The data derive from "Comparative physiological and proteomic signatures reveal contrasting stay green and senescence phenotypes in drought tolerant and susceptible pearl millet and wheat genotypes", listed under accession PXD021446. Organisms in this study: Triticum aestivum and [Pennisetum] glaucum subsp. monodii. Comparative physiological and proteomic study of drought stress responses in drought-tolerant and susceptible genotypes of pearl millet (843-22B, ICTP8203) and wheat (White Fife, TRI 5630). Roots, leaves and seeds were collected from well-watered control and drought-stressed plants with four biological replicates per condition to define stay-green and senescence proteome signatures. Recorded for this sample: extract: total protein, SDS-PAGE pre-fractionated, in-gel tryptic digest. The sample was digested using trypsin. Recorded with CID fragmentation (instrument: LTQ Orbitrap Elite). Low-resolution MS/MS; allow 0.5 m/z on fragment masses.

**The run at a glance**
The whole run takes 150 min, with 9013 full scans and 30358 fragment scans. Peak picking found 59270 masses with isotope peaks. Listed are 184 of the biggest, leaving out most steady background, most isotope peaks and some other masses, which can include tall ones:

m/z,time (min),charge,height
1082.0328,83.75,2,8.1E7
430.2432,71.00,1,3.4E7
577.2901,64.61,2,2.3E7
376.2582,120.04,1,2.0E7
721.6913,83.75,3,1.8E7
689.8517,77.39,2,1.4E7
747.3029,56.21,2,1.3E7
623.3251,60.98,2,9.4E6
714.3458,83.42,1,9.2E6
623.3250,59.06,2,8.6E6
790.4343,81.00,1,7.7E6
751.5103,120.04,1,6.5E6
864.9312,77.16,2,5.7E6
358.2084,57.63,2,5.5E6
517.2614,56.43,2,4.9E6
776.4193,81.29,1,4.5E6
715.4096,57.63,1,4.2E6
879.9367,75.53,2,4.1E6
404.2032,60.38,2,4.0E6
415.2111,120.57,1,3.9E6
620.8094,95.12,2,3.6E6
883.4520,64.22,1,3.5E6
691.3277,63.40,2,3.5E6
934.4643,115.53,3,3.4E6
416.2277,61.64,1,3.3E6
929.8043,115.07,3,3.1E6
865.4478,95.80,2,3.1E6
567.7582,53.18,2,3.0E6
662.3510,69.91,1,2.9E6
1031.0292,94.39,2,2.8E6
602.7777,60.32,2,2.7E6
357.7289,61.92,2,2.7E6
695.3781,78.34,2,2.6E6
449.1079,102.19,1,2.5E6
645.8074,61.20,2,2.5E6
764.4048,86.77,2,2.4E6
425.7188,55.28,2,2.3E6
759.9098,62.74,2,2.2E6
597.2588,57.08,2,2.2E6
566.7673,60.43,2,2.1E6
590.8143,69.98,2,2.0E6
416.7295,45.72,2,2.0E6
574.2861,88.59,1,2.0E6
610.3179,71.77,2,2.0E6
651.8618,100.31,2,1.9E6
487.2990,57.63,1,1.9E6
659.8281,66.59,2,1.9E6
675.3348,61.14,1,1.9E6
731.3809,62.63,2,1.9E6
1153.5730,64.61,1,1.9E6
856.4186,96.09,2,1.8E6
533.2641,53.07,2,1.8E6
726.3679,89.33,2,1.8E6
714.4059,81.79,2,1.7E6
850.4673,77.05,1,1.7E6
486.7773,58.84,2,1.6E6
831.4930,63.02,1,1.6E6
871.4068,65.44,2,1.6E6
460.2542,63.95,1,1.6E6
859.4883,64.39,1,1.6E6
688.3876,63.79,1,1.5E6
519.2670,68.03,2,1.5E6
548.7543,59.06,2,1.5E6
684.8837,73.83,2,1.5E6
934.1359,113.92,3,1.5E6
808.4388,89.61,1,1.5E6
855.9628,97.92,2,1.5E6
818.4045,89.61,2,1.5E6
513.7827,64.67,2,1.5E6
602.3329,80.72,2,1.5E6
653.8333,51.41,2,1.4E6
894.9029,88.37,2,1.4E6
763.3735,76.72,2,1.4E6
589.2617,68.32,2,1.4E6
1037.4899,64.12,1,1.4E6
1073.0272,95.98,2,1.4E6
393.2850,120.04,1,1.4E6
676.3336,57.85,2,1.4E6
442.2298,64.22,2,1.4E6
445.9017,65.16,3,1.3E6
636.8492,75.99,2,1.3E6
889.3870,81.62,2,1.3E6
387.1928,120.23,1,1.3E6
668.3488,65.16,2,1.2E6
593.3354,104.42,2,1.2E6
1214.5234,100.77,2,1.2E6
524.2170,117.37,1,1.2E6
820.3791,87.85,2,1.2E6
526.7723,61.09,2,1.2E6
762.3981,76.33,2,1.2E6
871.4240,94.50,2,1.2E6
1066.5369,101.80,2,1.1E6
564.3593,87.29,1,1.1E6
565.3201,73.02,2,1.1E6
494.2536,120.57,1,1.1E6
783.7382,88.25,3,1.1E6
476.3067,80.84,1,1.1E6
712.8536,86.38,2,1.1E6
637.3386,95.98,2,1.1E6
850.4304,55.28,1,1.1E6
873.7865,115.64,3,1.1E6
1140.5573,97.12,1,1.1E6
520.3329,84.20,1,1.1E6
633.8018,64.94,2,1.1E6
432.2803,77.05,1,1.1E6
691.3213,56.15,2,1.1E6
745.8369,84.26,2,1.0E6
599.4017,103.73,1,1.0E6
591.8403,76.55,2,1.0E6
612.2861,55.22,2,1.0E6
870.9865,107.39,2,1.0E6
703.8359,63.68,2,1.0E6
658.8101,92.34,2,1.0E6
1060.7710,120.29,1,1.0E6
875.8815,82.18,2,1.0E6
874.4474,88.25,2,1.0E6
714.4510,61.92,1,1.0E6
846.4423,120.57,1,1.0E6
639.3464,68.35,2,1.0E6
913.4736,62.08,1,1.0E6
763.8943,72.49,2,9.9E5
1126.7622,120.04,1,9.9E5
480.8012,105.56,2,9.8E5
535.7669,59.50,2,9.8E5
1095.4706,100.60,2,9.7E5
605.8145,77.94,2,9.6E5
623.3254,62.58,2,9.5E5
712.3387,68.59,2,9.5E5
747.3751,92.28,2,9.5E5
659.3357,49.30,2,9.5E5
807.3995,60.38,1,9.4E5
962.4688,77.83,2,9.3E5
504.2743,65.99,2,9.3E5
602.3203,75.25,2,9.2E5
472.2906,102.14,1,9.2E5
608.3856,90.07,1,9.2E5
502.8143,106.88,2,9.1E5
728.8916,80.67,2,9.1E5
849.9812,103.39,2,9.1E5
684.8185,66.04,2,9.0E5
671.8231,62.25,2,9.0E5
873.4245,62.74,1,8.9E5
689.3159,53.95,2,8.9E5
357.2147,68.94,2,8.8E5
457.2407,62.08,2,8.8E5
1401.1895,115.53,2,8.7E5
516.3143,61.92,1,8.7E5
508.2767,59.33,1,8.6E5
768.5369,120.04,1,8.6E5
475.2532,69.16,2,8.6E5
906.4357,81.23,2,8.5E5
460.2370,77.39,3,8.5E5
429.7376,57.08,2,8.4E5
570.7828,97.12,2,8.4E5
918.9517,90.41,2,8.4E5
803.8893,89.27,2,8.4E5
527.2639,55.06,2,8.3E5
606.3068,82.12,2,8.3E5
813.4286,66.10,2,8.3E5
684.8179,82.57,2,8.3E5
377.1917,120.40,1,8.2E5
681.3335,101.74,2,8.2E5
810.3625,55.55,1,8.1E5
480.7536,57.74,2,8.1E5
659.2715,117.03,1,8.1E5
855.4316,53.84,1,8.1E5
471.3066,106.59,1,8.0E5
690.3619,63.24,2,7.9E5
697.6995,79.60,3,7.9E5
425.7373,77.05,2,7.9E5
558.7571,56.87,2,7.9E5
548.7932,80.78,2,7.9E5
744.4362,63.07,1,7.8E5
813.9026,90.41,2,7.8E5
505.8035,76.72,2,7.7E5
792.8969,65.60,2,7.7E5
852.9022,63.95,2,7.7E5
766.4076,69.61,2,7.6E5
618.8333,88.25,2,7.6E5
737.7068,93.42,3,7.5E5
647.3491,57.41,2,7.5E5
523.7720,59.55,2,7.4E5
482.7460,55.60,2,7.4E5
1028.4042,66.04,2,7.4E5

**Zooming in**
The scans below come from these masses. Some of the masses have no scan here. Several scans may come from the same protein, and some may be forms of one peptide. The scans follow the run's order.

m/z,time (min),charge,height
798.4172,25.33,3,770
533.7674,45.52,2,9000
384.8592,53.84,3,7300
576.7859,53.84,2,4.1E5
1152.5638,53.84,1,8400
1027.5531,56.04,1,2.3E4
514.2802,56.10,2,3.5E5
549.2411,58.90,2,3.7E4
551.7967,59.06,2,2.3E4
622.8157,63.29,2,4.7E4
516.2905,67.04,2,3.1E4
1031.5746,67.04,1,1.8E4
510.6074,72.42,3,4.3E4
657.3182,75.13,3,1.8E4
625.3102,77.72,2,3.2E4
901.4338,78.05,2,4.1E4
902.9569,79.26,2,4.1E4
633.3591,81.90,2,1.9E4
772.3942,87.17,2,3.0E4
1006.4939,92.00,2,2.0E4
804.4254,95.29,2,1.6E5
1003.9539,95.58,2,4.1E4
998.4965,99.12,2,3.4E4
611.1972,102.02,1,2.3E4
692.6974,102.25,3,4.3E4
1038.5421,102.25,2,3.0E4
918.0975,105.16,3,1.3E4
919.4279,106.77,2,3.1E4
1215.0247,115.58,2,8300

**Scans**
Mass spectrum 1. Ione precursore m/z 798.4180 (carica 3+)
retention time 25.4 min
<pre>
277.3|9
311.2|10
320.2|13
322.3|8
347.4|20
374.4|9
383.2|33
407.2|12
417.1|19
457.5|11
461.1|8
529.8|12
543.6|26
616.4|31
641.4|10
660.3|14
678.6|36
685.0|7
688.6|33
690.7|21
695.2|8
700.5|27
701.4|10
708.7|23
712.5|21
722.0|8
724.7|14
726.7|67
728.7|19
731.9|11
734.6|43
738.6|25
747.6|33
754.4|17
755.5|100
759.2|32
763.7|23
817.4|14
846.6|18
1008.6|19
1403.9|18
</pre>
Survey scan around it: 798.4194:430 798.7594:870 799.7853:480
What each peak is: nothing assigned
Match: not identified

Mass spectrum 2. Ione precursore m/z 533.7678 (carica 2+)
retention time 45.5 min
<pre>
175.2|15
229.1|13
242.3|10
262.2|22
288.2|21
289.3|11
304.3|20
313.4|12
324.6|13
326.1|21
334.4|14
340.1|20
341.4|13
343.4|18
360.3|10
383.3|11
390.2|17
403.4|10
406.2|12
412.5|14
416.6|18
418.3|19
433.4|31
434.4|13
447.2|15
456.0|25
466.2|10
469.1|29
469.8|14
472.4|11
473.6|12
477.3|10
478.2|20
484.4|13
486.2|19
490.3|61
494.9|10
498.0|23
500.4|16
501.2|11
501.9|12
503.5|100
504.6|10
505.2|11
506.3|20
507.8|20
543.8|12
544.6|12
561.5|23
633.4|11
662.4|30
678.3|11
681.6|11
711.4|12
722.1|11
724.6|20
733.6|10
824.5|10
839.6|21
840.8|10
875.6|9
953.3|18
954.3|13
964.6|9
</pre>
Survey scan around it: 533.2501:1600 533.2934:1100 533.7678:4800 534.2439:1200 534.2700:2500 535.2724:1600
What each peak is: 175.2 (y1 +R); 262.2 (y2 +S); 433.4 (y3 +K(carb)); 561.5 (y4 +Q); 724.6 (y5 +Y); 839.6 (y6 +D); 343.4 (b3 +IND); 506.3 (b4 +Y); 326.1 (b3-NH3); 875.6 (b7-NH3)
Match: INDYQK(carb)SR (prob. 85%); anything else (prob. 15%)

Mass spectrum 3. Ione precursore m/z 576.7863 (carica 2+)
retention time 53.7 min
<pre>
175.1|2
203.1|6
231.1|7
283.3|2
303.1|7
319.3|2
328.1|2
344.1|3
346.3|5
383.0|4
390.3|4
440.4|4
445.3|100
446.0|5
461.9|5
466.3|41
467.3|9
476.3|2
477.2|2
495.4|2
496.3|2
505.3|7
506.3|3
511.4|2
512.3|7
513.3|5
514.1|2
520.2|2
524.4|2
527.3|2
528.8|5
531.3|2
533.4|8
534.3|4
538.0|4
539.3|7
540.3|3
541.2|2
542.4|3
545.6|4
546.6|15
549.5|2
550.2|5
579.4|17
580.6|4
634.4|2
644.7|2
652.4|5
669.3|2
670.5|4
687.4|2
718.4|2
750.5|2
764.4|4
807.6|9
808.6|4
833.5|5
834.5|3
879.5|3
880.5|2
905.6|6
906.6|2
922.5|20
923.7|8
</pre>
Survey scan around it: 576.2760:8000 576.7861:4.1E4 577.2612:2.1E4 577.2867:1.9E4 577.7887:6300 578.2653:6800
What each peak is: 175.1 (y1 +R); 303.1 (y2 +Q); 466.3 (y3 +Y); 579.4 (y4 +I); 750.5 (y5 +K(carb)); 807.6 (y6 +G); 922.5 (y7 +D); 231.1 (b2 +TE); 346.3 (b3 +D); 687.4 (b6 +GK(carb)I); 905.6 (y7-NH3); 328.1 (b3-H2O); 670.5 (b6-NH3); 203.1 (a2); 467.3 (y3 isotope); 580.6 (y4 isotope); 808.6 (y6 isotope); 906.6 (y7-NH3 isotope); 923.7 (y7 isotope)
Match: TEDGK(carb)IYQR (prob. 90%)

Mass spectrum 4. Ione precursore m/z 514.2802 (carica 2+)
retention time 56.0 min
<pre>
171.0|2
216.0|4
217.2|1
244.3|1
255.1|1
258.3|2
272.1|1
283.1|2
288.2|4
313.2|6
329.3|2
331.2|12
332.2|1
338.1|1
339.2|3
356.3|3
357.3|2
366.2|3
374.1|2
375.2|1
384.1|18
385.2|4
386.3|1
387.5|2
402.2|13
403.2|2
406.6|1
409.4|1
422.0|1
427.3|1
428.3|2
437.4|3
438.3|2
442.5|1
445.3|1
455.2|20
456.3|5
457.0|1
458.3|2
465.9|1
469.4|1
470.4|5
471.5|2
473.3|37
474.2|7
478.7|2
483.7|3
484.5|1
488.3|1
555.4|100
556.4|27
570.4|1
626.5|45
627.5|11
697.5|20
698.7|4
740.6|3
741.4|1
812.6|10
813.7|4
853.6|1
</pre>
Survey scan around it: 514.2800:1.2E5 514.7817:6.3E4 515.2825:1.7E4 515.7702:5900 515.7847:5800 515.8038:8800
What each peak is: 288.2 (y2 +IR); 555.4 (y5 +PAV); 626.5 (y6 +A); 697.5 (y7 +A); 812.6 (y8 +D); 331.2 (b4); 402.2 (b5 +A); 473.3 (b6 +A); 740.6 (b9 +PAV); 313.2 (b4-H2O); 384.1 (b5-H2O); 455.2 (b6-H2O); 374.1 (a5); 385.2 (b5-H2O isotope); 403.2 (b5 isotope); 456.3 (b6-H2O isotope); 474.2 (b6 isotope); 556.4 (y5 isotope); 627.5 (y6 isotope); 741.4 (b9 isotope); 813.7 (y8 isotope)
Match: SGADAAPAVIR (prob. 99%)

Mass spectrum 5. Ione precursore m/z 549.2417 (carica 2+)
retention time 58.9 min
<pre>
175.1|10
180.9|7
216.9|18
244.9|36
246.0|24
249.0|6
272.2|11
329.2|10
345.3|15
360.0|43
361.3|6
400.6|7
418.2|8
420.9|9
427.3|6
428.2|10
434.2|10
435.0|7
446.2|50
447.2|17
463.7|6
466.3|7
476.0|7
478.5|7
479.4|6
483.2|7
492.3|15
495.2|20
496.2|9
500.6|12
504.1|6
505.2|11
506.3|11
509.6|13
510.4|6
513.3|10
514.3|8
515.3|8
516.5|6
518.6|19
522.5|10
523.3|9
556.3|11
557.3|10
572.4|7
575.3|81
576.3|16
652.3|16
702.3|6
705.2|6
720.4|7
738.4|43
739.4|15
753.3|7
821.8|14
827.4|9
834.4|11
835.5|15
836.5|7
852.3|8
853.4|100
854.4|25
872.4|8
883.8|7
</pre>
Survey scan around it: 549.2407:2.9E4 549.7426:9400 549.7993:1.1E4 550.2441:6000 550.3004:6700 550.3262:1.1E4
What each peak is: 175.1 (y1 +R); 345.3 (y3 +VA); 446.2 (y4 +T); 575.3 (y5 +E); 738.4 (y6 +Y); 853.4 (y7 +D); 427.3 (y7 2+); 244.9 (b2 +DE); 360.0 (b3 +D); 652.3 (b5 +YE); 753.3 (b6 +T); 852.3 (b7 +V); 428.2 (y4-H2O); 720.4 (y6-H2O); 505.2 (b4-H2O); 834.4 (b7-H2O); 216.9 (a2); 447.2 (y4 isotope); 576.3 (y5 isotope); 739.4 (y6 isotope); 854.4 (y7 isotope)
Match: DEDYETVAR (prob. 99%)

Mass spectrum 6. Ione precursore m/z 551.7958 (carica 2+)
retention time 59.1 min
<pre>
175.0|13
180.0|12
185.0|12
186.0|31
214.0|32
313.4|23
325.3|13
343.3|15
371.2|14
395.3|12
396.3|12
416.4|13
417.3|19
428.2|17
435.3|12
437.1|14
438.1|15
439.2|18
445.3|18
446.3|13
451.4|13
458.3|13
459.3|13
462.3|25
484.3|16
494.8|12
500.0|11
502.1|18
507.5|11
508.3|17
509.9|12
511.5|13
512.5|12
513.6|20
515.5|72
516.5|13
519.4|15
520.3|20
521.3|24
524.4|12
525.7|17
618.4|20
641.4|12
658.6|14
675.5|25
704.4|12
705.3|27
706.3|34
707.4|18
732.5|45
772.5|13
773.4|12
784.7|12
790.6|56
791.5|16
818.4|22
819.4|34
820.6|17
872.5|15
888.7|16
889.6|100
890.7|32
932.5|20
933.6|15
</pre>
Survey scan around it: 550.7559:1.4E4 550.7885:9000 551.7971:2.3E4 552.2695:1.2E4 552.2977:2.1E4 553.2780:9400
What each peak is: 459.3 (y3 +K(carb)LR); 675.5 (y5 +SE); 790.6 (y6 +D); 889.6 (y7 +V); 214.0 (b2 +NV); 313.4 (b3 +V); 428.2 (b4 +D); 515.5 (b5 +S); 186.0 (a2); 516.5 (b5 isotope); 791.5 (y6 isotope); 890.7 (y7 isotope)
Match: NVVDSEK(carb)LR (prob. 75%); anything else (prob. 25%)

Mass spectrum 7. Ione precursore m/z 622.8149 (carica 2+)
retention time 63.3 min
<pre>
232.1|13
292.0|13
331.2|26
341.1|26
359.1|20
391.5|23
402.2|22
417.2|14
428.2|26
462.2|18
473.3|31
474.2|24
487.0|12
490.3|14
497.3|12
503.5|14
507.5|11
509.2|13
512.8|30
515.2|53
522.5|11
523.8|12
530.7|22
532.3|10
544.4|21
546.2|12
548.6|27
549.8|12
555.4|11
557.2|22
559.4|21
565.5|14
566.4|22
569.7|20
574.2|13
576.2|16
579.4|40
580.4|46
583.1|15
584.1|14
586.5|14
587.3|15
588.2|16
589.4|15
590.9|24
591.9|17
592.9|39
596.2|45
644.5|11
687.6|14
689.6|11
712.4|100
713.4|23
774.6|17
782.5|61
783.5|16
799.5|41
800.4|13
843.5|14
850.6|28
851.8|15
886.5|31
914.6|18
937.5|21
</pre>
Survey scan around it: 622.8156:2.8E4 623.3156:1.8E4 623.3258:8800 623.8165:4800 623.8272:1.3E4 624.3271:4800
What each peak is: 232.1 (y2 +GR); 402.2 (y4 +AV); 473.3 (y5 +A); 544.4 (y6 +A); 712.4 (y8 +PA); 799.5 (y9 +S); 886.5 (y10 +S); 566.4 (y13 2+ +ASS); 359.1 (b4); 843.5 (b10); 341.1 (b4-H2O); 428.2 (b5-H2O); 515.2 (b6-H2O); 331.2 (y3 or a4); 713.4 (y8 isotope); 800.4 (y9 isotope)
Match: (ac)-AASSSSPAAAAVGR (prob. 99%)

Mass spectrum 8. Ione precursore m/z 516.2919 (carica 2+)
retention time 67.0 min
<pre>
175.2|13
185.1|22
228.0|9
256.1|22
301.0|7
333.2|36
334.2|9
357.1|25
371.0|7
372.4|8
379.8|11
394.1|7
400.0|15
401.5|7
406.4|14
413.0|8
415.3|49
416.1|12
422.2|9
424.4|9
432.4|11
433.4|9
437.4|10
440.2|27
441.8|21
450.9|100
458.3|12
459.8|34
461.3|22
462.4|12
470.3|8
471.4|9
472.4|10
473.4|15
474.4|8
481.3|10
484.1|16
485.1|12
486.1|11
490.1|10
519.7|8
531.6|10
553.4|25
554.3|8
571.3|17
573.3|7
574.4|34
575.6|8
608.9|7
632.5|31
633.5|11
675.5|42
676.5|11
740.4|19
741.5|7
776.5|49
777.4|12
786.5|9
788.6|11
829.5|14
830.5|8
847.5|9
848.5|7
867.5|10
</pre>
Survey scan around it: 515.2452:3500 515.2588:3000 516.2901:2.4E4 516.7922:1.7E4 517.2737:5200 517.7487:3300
What each peak is: 333.2 (y3 +SVK); 461.3 (y4 +Q); 574.4 (y5 +I); 675.5 (y6 +T); 776.5 (y7 +T); 847.5 (y8 +A); 424.4 (y8 2+); 459.8 (y9 2+ +A); 185.1 (b2 +(ac)-AA); 256.1 (b3 +A); 357.1 (b4 +T); 458.3 (b5 +T); 571.3 (b6 +I); 786.5 (b8 +QS); 829.5 (y8-H2O); 415.3 (y8-H2O 2+); 450.9 (y9-H2O 2+); 440.2 (b5-H2O); 553.4 (b6-H2O); 867.5 (b9-H2O); 554.3 (b6-H2O isotope); 676.5 (y6 isotope); 777.4 (y7 isotope)
Match: (ac)-AAATTIQSVK (prob. 99%)

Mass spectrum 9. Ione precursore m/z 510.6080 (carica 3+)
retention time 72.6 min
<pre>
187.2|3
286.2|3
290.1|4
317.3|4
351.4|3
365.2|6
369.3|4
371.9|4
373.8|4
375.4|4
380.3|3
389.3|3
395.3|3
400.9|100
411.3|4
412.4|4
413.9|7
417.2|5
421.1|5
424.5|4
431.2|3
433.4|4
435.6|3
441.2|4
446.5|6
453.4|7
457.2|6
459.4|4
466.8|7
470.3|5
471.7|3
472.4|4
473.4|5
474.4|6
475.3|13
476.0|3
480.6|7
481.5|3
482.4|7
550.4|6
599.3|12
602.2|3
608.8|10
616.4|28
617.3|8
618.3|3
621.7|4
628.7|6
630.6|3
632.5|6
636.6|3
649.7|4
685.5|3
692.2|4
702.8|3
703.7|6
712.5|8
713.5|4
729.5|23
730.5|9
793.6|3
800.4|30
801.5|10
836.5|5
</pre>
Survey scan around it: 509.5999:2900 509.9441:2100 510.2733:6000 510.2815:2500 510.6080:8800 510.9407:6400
What each peak is: nothing assigned
Match: no reliable match

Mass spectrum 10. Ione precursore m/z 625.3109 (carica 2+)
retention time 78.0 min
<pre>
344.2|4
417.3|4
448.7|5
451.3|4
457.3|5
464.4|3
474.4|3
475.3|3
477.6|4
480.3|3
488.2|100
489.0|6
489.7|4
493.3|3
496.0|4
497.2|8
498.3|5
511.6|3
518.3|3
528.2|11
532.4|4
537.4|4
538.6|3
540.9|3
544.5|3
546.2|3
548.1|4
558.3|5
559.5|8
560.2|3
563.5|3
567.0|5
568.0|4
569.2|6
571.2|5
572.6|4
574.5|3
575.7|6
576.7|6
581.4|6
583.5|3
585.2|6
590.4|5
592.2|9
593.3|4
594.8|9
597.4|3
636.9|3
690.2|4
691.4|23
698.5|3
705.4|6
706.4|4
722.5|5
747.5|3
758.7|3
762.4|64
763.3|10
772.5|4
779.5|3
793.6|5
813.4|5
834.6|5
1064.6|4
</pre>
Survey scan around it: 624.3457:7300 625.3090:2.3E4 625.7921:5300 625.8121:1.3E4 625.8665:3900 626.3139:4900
What each peak is: 488.2 (y4); 559.5 (y5 +A); 722.5 (y6 +Y); 793.6 (y7 +A); 344.2 (b3 +(ac)-ATE); 457.3 (b4 +L); 528.2 (b5 +A); 691.4 (b6 +Y); 762.4 (b7 +A); 489.0 (y4 isotope); 763.3 (b7 isotope)
Match: (ac)-ATELAYAPPM(ox)K (prob. 99%)

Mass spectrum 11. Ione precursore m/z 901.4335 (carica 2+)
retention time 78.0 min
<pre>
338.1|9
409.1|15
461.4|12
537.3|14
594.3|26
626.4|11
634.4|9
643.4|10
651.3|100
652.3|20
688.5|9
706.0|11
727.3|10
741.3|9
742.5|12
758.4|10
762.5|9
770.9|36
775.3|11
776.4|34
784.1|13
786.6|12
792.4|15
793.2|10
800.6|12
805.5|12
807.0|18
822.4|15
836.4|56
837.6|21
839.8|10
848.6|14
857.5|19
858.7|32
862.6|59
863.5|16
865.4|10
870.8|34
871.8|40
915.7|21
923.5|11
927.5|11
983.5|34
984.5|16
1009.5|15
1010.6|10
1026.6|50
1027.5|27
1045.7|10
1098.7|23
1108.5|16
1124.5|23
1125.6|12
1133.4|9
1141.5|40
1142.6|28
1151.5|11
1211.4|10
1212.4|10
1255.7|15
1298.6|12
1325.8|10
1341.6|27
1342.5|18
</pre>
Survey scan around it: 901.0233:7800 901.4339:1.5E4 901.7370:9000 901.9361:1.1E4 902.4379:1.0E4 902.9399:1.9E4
What each peak is: 338.1 (y2 +YR); 409.1 (y3 +A); 537.3 (y4 +Q); 594.3 (y5 +G); 651.3 (y6 +G); 822.4 (y7 +K(carb)); 1026.6 (y9 +FG); 1141.5 (y10 +D); 1341.6 (y12 +SL); 792.4 (y15 2+ +GGQ); 461.4 (b5); 776.4 (b8 +SLD); 923.5 (b9 +F); 1151.5 (b11 +GK(carb)); 1009.5 (y9-NH3); 1124.5 (y10-NH3); 643.4 (b7-H2O); 758.4 (b8-H2O); 652.3 (y6 isotope); 1010.6 (y9-NH3 isotope); 1027.5 (y9 isotope); 1125.6 (y10-NH3 isotope); 1142.6 (y10 isotope); 1342.5 (y12 isotope)
Match: AFGGQSLDFGK(carb)GGQAYR (prob. 90%)

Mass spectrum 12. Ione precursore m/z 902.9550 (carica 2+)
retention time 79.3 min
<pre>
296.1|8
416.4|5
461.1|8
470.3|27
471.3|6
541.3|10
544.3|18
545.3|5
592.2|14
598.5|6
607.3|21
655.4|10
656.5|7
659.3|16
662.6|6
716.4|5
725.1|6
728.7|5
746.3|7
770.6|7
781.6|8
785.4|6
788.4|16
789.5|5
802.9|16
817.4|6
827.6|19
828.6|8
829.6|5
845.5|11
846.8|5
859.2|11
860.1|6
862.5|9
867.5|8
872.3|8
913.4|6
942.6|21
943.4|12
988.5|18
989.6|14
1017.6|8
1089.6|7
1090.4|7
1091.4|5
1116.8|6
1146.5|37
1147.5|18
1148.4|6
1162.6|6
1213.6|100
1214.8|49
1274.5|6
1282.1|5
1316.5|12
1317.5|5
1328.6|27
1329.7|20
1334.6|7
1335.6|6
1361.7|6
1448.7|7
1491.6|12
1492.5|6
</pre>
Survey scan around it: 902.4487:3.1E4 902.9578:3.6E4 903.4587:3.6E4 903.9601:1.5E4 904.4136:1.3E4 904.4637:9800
What each peak is: 416.4 (y3 +IQR); 544.3 (y4 +Q); 659.3 (y5 +D); 788.4 (y6 +E); 988.5 (y8 +VT); 1213.6 (y10 +PQ); 607.3 (y10 2+); 1328.6 (y11 +D); 1491.6 (y12 +Y); 746.3 (y12 2+); 802.9 (y13 2+ +I); 592.2 (b5); 817.4 (b7 +PQ); 1017.6 (b9 +VT); 1146.5 (b10 +E); 872.3 (y7-NH3); 296.1 (b3-H2O); 1361.7 (a12); 545.3 (y4 isotope); 789.5 (y6 isotope); 989.6 (y8 isotope); 1147.5 (b10 isotope); 1214.8 (y10 isotope); 1329.7 (y11 isotope); 1492.5 (y12 isotope)
Match: ISIYDPQVTEDQIQR (prob. 99%)

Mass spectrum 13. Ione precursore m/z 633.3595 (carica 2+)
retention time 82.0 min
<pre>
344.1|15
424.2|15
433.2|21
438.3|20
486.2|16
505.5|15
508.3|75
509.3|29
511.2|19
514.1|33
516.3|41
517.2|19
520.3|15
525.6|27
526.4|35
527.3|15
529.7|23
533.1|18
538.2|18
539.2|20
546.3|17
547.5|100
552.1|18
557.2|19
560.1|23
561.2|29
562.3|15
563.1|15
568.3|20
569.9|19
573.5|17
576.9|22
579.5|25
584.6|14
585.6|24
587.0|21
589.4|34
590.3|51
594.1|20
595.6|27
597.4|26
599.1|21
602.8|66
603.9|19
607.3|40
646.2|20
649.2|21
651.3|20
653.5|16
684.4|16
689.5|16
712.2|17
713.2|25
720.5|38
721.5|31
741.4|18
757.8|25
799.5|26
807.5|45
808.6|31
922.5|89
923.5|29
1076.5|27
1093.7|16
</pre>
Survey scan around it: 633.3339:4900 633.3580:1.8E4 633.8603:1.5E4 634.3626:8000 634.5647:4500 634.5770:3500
What each peak is: 508.3 (y4); 607.3 (y5 +V); 720.5 (y6 +L); 807.5 (y7 +S); 922.5 (y8 +D); 1093.7 (y9 +K(carb)); 547.5 (y9 2+); 344.1 (b3 +TAK(carb)); 546.3 (b5 +DS); 741.4 (b7-NH3); 509.3 (y4 isotope); 923.5 (y8 isotope)
Match: TAK(carb)DSLVFLTK (prob. 80%); (carb)-TAKDSLVFLTK (prob. 5%)
Localization is not certain.

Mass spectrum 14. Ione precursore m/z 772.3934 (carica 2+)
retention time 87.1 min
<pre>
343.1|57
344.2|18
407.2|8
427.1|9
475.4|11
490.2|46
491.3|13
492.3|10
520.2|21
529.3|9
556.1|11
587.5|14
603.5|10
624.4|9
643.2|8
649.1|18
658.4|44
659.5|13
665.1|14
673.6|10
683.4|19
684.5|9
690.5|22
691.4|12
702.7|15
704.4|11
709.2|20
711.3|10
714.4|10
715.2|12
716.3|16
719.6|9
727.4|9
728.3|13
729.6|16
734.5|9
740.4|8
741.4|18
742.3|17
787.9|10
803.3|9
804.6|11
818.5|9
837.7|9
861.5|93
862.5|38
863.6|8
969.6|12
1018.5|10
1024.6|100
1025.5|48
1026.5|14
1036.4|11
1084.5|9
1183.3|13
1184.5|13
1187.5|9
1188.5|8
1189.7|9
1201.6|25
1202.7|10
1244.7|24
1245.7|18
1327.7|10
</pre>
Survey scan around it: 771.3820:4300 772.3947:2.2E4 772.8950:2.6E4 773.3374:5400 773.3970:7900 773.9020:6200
What each peak is: 343.1 (y3 +PVK); 490.2 (y4 +F); 603.5 (y5 +I); 690.5 (y6 +S); 804.6 (y7 +N); 861.5 (y8 +G); 1024.6 (y9 +Y); 1187.5 (y10 +Y); 1244.7 (y11 +G); 658.4 (y12 2+ +A); 520.2 (b5); 683.4 (b6 +Y); 740.4 (b7 +G); 1201.6 (b11); 1036.4 (b10-H2O); 491.3 (y4 isotope); 684.5 (b6 isotope); 691.4 (y6 isotope); 862.5 (y8 isotope); 1025.5 (y9 isotope); 1188.5 (y10 isotope); 1202.7 (b11 isotope); 1245.7 (y11 isotope)
Match: LDAGYYGNSIFPVK (prob. 99%)

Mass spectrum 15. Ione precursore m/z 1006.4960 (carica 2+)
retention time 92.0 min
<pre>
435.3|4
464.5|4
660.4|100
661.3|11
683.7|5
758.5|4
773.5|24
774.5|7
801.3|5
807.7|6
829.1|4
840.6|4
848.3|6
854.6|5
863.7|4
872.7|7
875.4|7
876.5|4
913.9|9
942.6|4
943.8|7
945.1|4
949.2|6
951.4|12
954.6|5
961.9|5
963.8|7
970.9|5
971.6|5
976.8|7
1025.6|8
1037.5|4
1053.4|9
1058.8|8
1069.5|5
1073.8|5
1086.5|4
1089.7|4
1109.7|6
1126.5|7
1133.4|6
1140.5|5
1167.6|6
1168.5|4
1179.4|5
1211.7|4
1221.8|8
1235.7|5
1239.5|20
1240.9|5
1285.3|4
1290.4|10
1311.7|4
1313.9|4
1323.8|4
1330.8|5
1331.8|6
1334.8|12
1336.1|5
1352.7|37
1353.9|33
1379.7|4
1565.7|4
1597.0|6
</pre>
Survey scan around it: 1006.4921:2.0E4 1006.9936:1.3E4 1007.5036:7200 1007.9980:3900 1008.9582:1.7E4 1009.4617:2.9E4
What each peak is: 464.5 (y4); 660.4 (y6 +PV); 773.5 (y7 +I); 872.7 (y8 +V); 1058.8 (y10 +DA); 1331.8 (y13 +GDT); 1565.7 (y15 +FS); 954.6 (b8); 1069.5 (b9 +D); 1140.5 (b10 +A); 1239.5 (b11 +V); 1352.7 (b12 +I); 854.6 (y8-H2O); 1313.9 (y13-H2O); 1334.8 (b12-H2O); 661.3 (y6 isotope); 774.5 (y7 isotope)
Match: IWM(ox)FSGDTDAVIPVTSTR (prob. 90%)

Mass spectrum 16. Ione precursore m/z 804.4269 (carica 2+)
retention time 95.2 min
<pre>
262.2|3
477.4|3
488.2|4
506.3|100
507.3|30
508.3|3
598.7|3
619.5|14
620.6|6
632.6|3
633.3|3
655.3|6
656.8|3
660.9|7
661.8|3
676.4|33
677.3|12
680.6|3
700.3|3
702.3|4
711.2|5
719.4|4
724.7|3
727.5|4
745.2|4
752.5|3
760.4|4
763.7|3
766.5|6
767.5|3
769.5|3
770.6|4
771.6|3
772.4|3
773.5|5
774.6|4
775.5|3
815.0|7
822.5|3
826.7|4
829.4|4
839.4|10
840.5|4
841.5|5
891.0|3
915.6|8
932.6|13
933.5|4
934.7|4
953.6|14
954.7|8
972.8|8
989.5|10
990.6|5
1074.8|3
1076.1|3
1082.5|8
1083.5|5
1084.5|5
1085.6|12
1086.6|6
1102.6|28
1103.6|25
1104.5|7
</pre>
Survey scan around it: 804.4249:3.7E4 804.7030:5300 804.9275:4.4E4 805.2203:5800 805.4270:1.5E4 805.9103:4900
What each peak is: 262.2 (y2 +SR); 506.3 (y4 +PF); 619.5 (y5 +L); 676.4 (y6 +G); 839.4 (y7 +Y); 953.6 (y8 +N); 1082.5 (y9 +E); 719.4 (y12 2+ +IEL); 655.3 (b6); 932.6 (b8 +NY); 989.5 (b9 +G); 1102.6 (b10 +L); 488.2 (y4-H2O); 822.5 (y7-NH3); 915.6 (b8-NH3); 1084.5 (b10-H2O); 1085.6 (b10-NH3); 507.3 (y4 isotope); 620.6 (y5 isotope); 677.3 (y6 isotope); 840.5 (y7 isotope); 933.5 (b8 isotope); 954.7 (y8 isotope); 990.6 (b9 isotope); 1083.5 (y9 isotope); 1086.6 (b10-NH3 isotope)
Match: AVIELENYGLPFSR (prob. 99%)

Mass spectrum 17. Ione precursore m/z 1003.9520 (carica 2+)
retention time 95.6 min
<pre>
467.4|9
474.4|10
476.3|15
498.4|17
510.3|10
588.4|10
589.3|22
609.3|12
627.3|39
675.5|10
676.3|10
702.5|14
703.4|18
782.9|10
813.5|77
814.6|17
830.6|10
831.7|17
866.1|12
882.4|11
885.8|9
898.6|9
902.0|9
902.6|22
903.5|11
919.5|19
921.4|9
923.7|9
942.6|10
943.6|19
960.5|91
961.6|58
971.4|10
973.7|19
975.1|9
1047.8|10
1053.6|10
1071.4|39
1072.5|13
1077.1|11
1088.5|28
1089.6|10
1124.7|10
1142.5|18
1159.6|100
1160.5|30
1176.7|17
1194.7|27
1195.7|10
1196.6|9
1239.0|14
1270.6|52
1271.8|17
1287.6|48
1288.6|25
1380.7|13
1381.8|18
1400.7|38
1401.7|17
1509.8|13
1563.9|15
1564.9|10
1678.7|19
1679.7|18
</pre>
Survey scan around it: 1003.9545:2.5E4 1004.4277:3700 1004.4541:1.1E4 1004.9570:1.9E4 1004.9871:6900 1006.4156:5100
What each peak is: 498.4 (y4); 627.3 (y5 +E); 813.5 (y6 +W); 960.5 (y7 +F); 1088.5 (y8 +Q); 1159.6 (y9 +A); 1287.6 (y10 +Q); 1400.7 (y11 +L); 1563.9 (y12 +Y); 1678.7 (y13 +D); 919.5 (b8); 1194.7 (b10 +QF); 1380.7 (b11 +W); 1509.8 (b12 +E); 609.3 (y5-H2O); 1142.5 (y9-NH3); 1270.6 (y10-NH3); 589.3 (b5-H2O); 702.5 (b6-H2O); 703.4 (b6-NH3); 830.6 (b7-H2O); 1176.7 (b10-H2O); 814.6 (y6 isotope); 961.6 (y7 isotope); 1089.6 (y8 isotope); 1160.5 (y9 isotope); 1195.7 (b10 isotope); 1288.6 (y10 isotope); 1401.7 (y11 isotope); 1564.9 (y12 isotope); 1679.7 (y13 isotope)
Match: NTIDYLQAQFWENNHN (prob. 99%)

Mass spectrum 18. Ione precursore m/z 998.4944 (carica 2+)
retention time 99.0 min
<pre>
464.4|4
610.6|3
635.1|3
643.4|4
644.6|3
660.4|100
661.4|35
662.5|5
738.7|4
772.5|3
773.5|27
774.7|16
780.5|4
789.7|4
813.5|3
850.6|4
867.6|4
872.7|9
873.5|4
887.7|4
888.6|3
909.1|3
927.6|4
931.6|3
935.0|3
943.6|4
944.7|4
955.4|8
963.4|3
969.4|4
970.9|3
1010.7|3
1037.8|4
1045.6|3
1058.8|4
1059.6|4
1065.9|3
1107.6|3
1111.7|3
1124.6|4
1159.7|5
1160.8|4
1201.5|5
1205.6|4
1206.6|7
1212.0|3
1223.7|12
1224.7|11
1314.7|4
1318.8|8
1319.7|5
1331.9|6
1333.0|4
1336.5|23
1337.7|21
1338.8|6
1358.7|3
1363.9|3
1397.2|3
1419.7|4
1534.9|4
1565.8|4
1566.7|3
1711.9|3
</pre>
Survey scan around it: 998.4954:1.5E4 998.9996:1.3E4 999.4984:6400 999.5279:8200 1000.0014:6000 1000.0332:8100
Relative to scan 15, this peptide measures about 16.00 Da lighter. Recurring here: scan 15's y4, y6, y7, y8, y10, y13 and y15. Shifted by that mass: that scan's b10 to 1124.6, b11 to 1223.7, b12 to 1336.5.
What each peak is: 464.4 (y4); 660.4 (y6 +PV); 773.5 (y7 +I); 872.7 (y8 +V); 943.6 (y9 +A); 1058.8 (y10 +D); 1159.7 (y11 +T); 1331.9 (y13 +GD); 1565.8 (y15 +FS); 1124.6 (b10); 1223.7 (b11 +V); 1336.5 (b12 +I); 643.4 (y6-NH3); 1314.7 (y13-NH3); 1205.6 (b11-H2O); 1318.8 (b12-H2O); 661.4 (y6 isotope); 873.5 (y8 isotope); 1160.8 (y11 isotope); 1224.7 (b11 isotope); 1319.7 (b12-H2O isotope); 1333.0 (y13 isotope); 1337.7 (b12 isotope); 1566.7 (y15 isotope)
Match: IWMFSGDTDAVIPVTSTR (prob. 99%)

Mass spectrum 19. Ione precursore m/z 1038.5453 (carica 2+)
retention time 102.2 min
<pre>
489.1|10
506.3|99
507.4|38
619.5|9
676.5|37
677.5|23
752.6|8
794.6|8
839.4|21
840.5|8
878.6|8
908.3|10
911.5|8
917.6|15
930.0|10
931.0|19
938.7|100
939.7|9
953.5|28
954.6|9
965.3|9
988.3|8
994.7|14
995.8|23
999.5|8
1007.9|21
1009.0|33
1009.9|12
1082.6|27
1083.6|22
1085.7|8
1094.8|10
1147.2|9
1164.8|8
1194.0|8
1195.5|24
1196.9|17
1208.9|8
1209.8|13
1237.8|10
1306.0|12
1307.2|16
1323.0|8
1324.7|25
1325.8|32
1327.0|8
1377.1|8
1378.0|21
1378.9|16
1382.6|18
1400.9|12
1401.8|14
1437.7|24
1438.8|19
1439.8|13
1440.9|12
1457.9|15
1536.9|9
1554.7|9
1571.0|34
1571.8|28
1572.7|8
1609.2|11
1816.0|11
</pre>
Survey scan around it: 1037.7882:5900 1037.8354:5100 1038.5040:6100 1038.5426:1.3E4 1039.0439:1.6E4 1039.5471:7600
Relative to scan 16, this peptide measures about 468.24 Da heavier. The peaks in common include scan 16's y4, y5, y6, y7, y8 and y9. Shifted by that mass: scan 16's b9 to 1457.9 (b13 here), b10 to 1571.0 (b14 here).
What each peak is: 506.3 (y4); 619.5 (y5 +L); 676.5 (y6 +G); 839.4 (y7 +Y); 953.5 (y8 +N); 1082.6 (y9 +E); 1195.5 (y10 +L); 1324.7 (y11 +E); 1437.7 (y12 +I); 1536.9 (y13 +V); 938.7 (y16 2+ +PK(carb)A); 752.6 (b7); 1237.8 (b11); 1457.9 (b13 +YG); 1571.0 (b14 +L); 1382.6 (b12-H2O); 507.4 (y4 isotope); 840.5 (y7 isotope); 954.6 (y8 isotope); 1083.6 (y9 isotope); 1438.8 (y12 isotope)
Match: EAPK(carb)AVIELENYGLPFSR (prob. 85%); anything else (prob. 15%)

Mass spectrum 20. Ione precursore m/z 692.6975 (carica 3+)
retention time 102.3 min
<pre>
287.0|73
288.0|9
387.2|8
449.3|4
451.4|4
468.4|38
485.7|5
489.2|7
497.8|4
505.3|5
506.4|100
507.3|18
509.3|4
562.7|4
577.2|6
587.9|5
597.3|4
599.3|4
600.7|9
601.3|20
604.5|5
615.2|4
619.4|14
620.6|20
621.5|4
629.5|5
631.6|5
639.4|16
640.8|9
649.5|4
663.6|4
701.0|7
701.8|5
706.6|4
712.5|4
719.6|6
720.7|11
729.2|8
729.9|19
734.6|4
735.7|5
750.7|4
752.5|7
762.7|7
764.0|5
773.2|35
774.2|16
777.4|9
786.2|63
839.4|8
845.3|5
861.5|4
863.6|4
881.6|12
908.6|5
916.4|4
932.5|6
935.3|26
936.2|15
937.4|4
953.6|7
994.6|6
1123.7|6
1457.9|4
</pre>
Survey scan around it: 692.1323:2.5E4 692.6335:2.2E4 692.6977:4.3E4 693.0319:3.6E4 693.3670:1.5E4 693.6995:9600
The same neutral mass as scan 19, in a different charge state and at about the same time. The peaks in common include that scan's b7, b13, y4, y5, y7 and y8.
What each peak is: 506.4 (y4); 619.4 (y5 +L); 839.4 (y7 +YG); 953.6 (y8 +N); 719.6 (y12 2+); 639.4 (b6); 752.5 (b7 +I); 881.6 (b8 +E); 994.6 (b9 +L); 497.8 (b9 2+); 1123.7 (b10 +E); 701.0 (b12 2+ +NY); 1457.9 (b13 +G); 786.2 (b14 2+ +L); 601.3 (y5-H2O); 863.6 (b8-H2O); 720.7 (b13-H2O 2+); 777.4 (b14-H2O 2+ or b14-NH3 2+); 507.3 (y4 isotope)
Match: EAPK(carb)AVIELENYGLPFSR (prob. 60%); (carb)-EAPKAVIELENYGLPFSR (prob. 25%); anything else (prob. 15%)
Localization is not certain.

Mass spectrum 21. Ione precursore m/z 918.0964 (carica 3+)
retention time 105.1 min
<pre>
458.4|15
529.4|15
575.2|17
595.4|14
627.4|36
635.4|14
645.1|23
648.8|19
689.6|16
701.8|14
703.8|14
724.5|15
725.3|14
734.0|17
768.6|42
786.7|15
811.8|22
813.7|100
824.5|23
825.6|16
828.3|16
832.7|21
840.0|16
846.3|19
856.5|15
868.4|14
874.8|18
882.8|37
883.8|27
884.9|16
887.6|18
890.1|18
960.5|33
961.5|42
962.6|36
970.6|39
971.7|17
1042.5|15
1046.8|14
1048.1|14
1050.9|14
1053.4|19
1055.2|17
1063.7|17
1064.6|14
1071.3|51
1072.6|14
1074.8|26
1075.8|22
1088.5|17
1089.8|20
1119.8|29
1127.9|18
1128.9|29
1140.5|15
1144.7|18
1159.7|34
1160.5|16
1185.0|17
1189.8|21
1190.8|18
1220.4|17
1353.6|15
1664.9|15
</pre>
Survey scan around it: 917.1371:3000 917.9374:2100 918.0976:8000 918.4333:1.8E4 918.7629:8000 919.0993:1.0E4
Compared with scan 17, the neutral mass is about 745.38 Da heavier. Recurring here: that scan's y5, y7, y8 and y9. Shifted by that mass: scan 17's b8 to 1664.9 (b14 here).
What each peak is: 627.4 (y5); 960.5 (y7 +FW); 1088.5 (y8 +Q); 1159.7 (y9 +A); 840.0 (y13 2+); 1089.8 (y17 2+); 1074.8 (b9); 1189.8 (b10 +D); 595.4 (b10 2+); 1664.9 (b14); 970.6 (b16 2+ +QF); 1063.7 (b17 2+ +W); 724.5 (b12-H2O 2+); 961.5 (b8 or b16-H2O 2+); 1075.8 (b9 isotope); 1160.5 (y9 isotope); 1190.8 (b10 isotope)
Match: AFQVEK(carb)NTIDYLQAQFWENNHN (prob. 80%); (carb)-AFQVEKNTIDYLQAQFWENNHN (prob. 5%); anything else (prob. 15%)
Localization is not certain.

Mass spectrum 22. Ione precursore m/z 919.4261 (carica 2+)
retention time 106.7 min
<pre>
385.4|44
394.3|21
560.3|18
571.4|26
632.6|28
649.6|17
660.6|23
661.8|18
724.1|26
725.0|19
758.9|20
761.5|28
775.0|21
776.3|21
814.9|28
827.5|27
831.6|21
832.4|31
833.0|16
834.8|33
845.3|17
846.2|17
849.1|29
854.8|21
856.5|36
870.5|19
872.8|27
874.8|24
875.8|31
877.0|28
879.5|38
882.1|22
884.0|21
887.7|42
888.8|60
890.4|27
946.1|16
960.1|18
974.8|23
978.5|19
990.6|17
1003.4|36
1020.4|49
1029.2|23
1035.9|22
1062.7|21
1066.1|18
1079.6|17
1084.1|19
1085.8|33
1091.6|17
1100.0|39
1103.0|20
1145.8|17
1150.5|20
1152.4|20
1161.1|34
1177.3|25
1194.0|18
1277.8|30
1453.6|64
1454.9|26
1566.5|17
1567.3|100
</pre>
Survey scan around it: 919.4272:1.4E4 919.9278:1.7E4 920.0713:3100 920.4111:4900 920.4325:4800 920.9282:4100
What each peak is: 385.4 (y3 +IPR); 875.8 (y7); 1277.8 (y11); 660.6 (b5); 832.4 (b7 +GD); 1062.7 (b9 +MV); 1453.6 (b12 +DLY)
Match: (ac)-M(ox)QNEVGDMVDLYIPR (prob. 95%)

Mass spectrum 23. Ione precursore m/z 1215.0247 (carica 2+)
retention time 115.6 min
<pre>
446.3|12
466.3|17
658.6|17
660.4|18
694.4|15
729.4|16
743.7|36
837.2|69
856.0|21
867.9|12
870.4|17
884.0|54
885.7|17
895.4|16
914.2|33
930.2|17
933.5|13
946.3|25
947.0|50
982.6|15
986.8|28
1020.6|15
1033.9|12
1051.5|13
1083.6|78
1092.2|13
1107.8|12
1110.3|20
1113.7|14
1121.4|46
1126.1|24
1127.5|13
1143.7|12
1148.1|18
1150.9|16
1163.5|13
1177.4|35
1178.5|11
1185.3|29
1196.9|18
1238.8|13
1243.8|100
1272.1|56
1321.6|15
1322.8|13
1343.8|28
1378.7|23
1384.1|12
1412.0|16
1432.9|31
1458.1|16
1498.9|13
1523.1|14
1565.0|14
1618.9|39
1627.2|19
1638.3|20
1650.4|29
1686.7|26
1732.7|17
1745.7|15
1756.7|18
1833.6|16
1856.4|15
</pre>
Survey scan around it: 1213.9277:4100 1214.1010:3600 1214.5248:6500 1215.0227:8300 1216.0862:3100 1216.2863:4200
What each peak is: nothing assigned
Match: unidentified

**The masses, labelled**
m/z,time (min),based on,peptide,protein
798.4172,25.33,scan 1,no label,-
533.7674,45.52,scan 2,INDYQK(carb)SR,UDP-glucose 6-dehydrogenase (A0A3B6HXF2)
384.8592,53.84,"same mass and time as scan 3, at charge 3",TEDGK(carb)IYQR,"Succinate dehydrogenase [ubiquinone] flavoprotein subunit, mitochondrial (A0A9R1KP48)"
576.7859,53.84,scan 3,TEDGK(carb)IYQR,"Succinate dehydrogenase [ubiquinone] flavoprotein subunit, mitochondrial (A0A9R1KP48)"
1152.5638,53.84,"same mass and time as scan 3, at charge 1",TEDGK(carb)IYQR,"Succinate dehydrogenase [ubiquinone] flavoprotein subunit, mitochondrial (A0A9R1KP48)"
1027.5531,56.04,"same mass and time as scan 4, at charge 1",SGADAAPAVIR,acT3
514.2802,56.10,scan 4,SGADAAPAVIR,acT3
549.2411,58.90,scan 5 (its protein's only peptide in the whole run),DEDYETVAR,Peroxidase (A0A3B6SSM1) (rests on one peptide)
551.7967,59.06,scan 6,NVVDSEK(carb)LR (uncertain),"UDP-glucose 6-dehydrogenase (A0A3B6HXF2), if the peptide is right"
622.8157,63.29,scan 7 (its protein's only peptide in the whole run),(ac)-AASSSSPAAAAVGR,Transmembrane protein 18 (A0A3B6TLD4) (rests on one peptide)
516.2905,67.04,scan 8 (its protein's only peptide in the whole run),(ac)-AAATTIQSVK,phosphopyruvate hydratase (A0A3B6TCT1) (rests on one peptide)
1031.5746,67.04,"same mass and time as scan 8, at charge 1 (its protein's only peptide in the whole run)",(ac)-AAATTIQSVK,phosphopyruvate hydratase (A0A3B6TCT1) (rests on one peptide)
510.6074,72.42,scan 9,no label,-
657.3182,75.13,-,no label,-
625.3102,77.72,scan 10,(ac)-ATELAYAPPM(ox)K,Small ribosomal subunit protein uS10 (A0A3B6TJK6)
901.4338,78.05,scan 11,AFGGQSLDFGK(carb)GGQAYR,"Succinate dehydrogenase [ubiquinone] flavoprotein subunit, mitochondrial (A0A9R1KP48)"
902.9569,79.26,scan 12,ISIYDPQVTEDQIQR,UDP-glucose 6-dehydrogenase (A0A3B6HXF2)
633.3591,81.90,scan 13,TAK(carb)DSLVFLTK (site uncertain),Carboxypeptidase (A0A9R1LSI9)
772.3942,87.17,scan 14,LDAGYYGNSIFPVK,acT3
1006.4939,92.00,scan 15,IWM(ox)FSGDTDAVIPVTSTR,Carboxypeptidase (A0A9R1LSI9)
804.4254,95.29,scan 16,AVIELENYGLPFSR,"Succinate dehydrogenase [ubiquinone] flavoprotein subunit, mitochondrial (A0A9R1KP48)"
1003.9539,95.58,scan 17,NTIDYLQAQFWENNHN,Germin-like protein (A0A3B6J096)
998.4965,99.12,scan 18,IWMFSGDTDAVIPVTSTR,Carboxypeptidase (A0A9R1LSI9)
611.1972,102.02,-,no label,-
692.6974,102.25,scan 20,EAPK(carb)AVIELENYGLPFSR (site uncertain),"Succinate dehydrogenase [ubiquinone] flavoprotein subunit, mitochondrial (A0A9R1KP48)"
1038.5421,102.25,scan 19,EAPK(carb)AVIELENYGLPFSR,"Succinate dehydrogenase [ubiquinone] flavoprotein subunit, mitochondrial (A0A9R1KP48)"
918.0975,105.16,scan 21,AFQVEK(carb)NTIDYLQAQFWENNHN (site uncertain),Germin-like protein (A0A3B6J096)
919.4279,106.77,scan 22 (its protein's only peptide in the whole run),(ac)-M(ox)QNEVGDMVDLYIPR,40S ribosomal protein S21 (A0A9R1GJX5) (rests on one peptide)
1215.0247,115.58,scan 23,no label,-

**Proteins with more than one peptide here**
- Scans 2 and 12: 2 peptides of UDP-glucose 6-dehydrogenase (LOC123086512, A0A3B6HXF2, Triticum aestivum). These scans cover residues 302-309 and 360-374 of its 480 residues. Scan 6 may belong here too.
- Scans 3, 11, 16, 19 and 20: 4 peptides of Succinate dehydrogenase [ubiquinone] flavoprotein subunit, mitochondrial (CFC21_067907, A0A9R1KP48, Triticum aestivum). These scans cover residues 120-163 of its 621 residues.
- Scans 4 and 14: 2 peptides of Putative acyl transferase 3 (acT3, A6Q0N8, Triticum aestivum). These scans cover residues 65-75 and 297-310 of its 434 residues.
- Scans 13, 15 and 18: 2 peptides of Carboxypeptidase (CFC21_096496, A0A9R1LSI9, Triticum aestivum). These scans cover residues 158-168 and 380-397 of its 474 residues.
- Scans 17 and 21: 2 peptides of Germin-like protein (LOC123108506, A0A3B6J096, Triticum aestivum). These scans cover residues 208-229 of its 229 residues.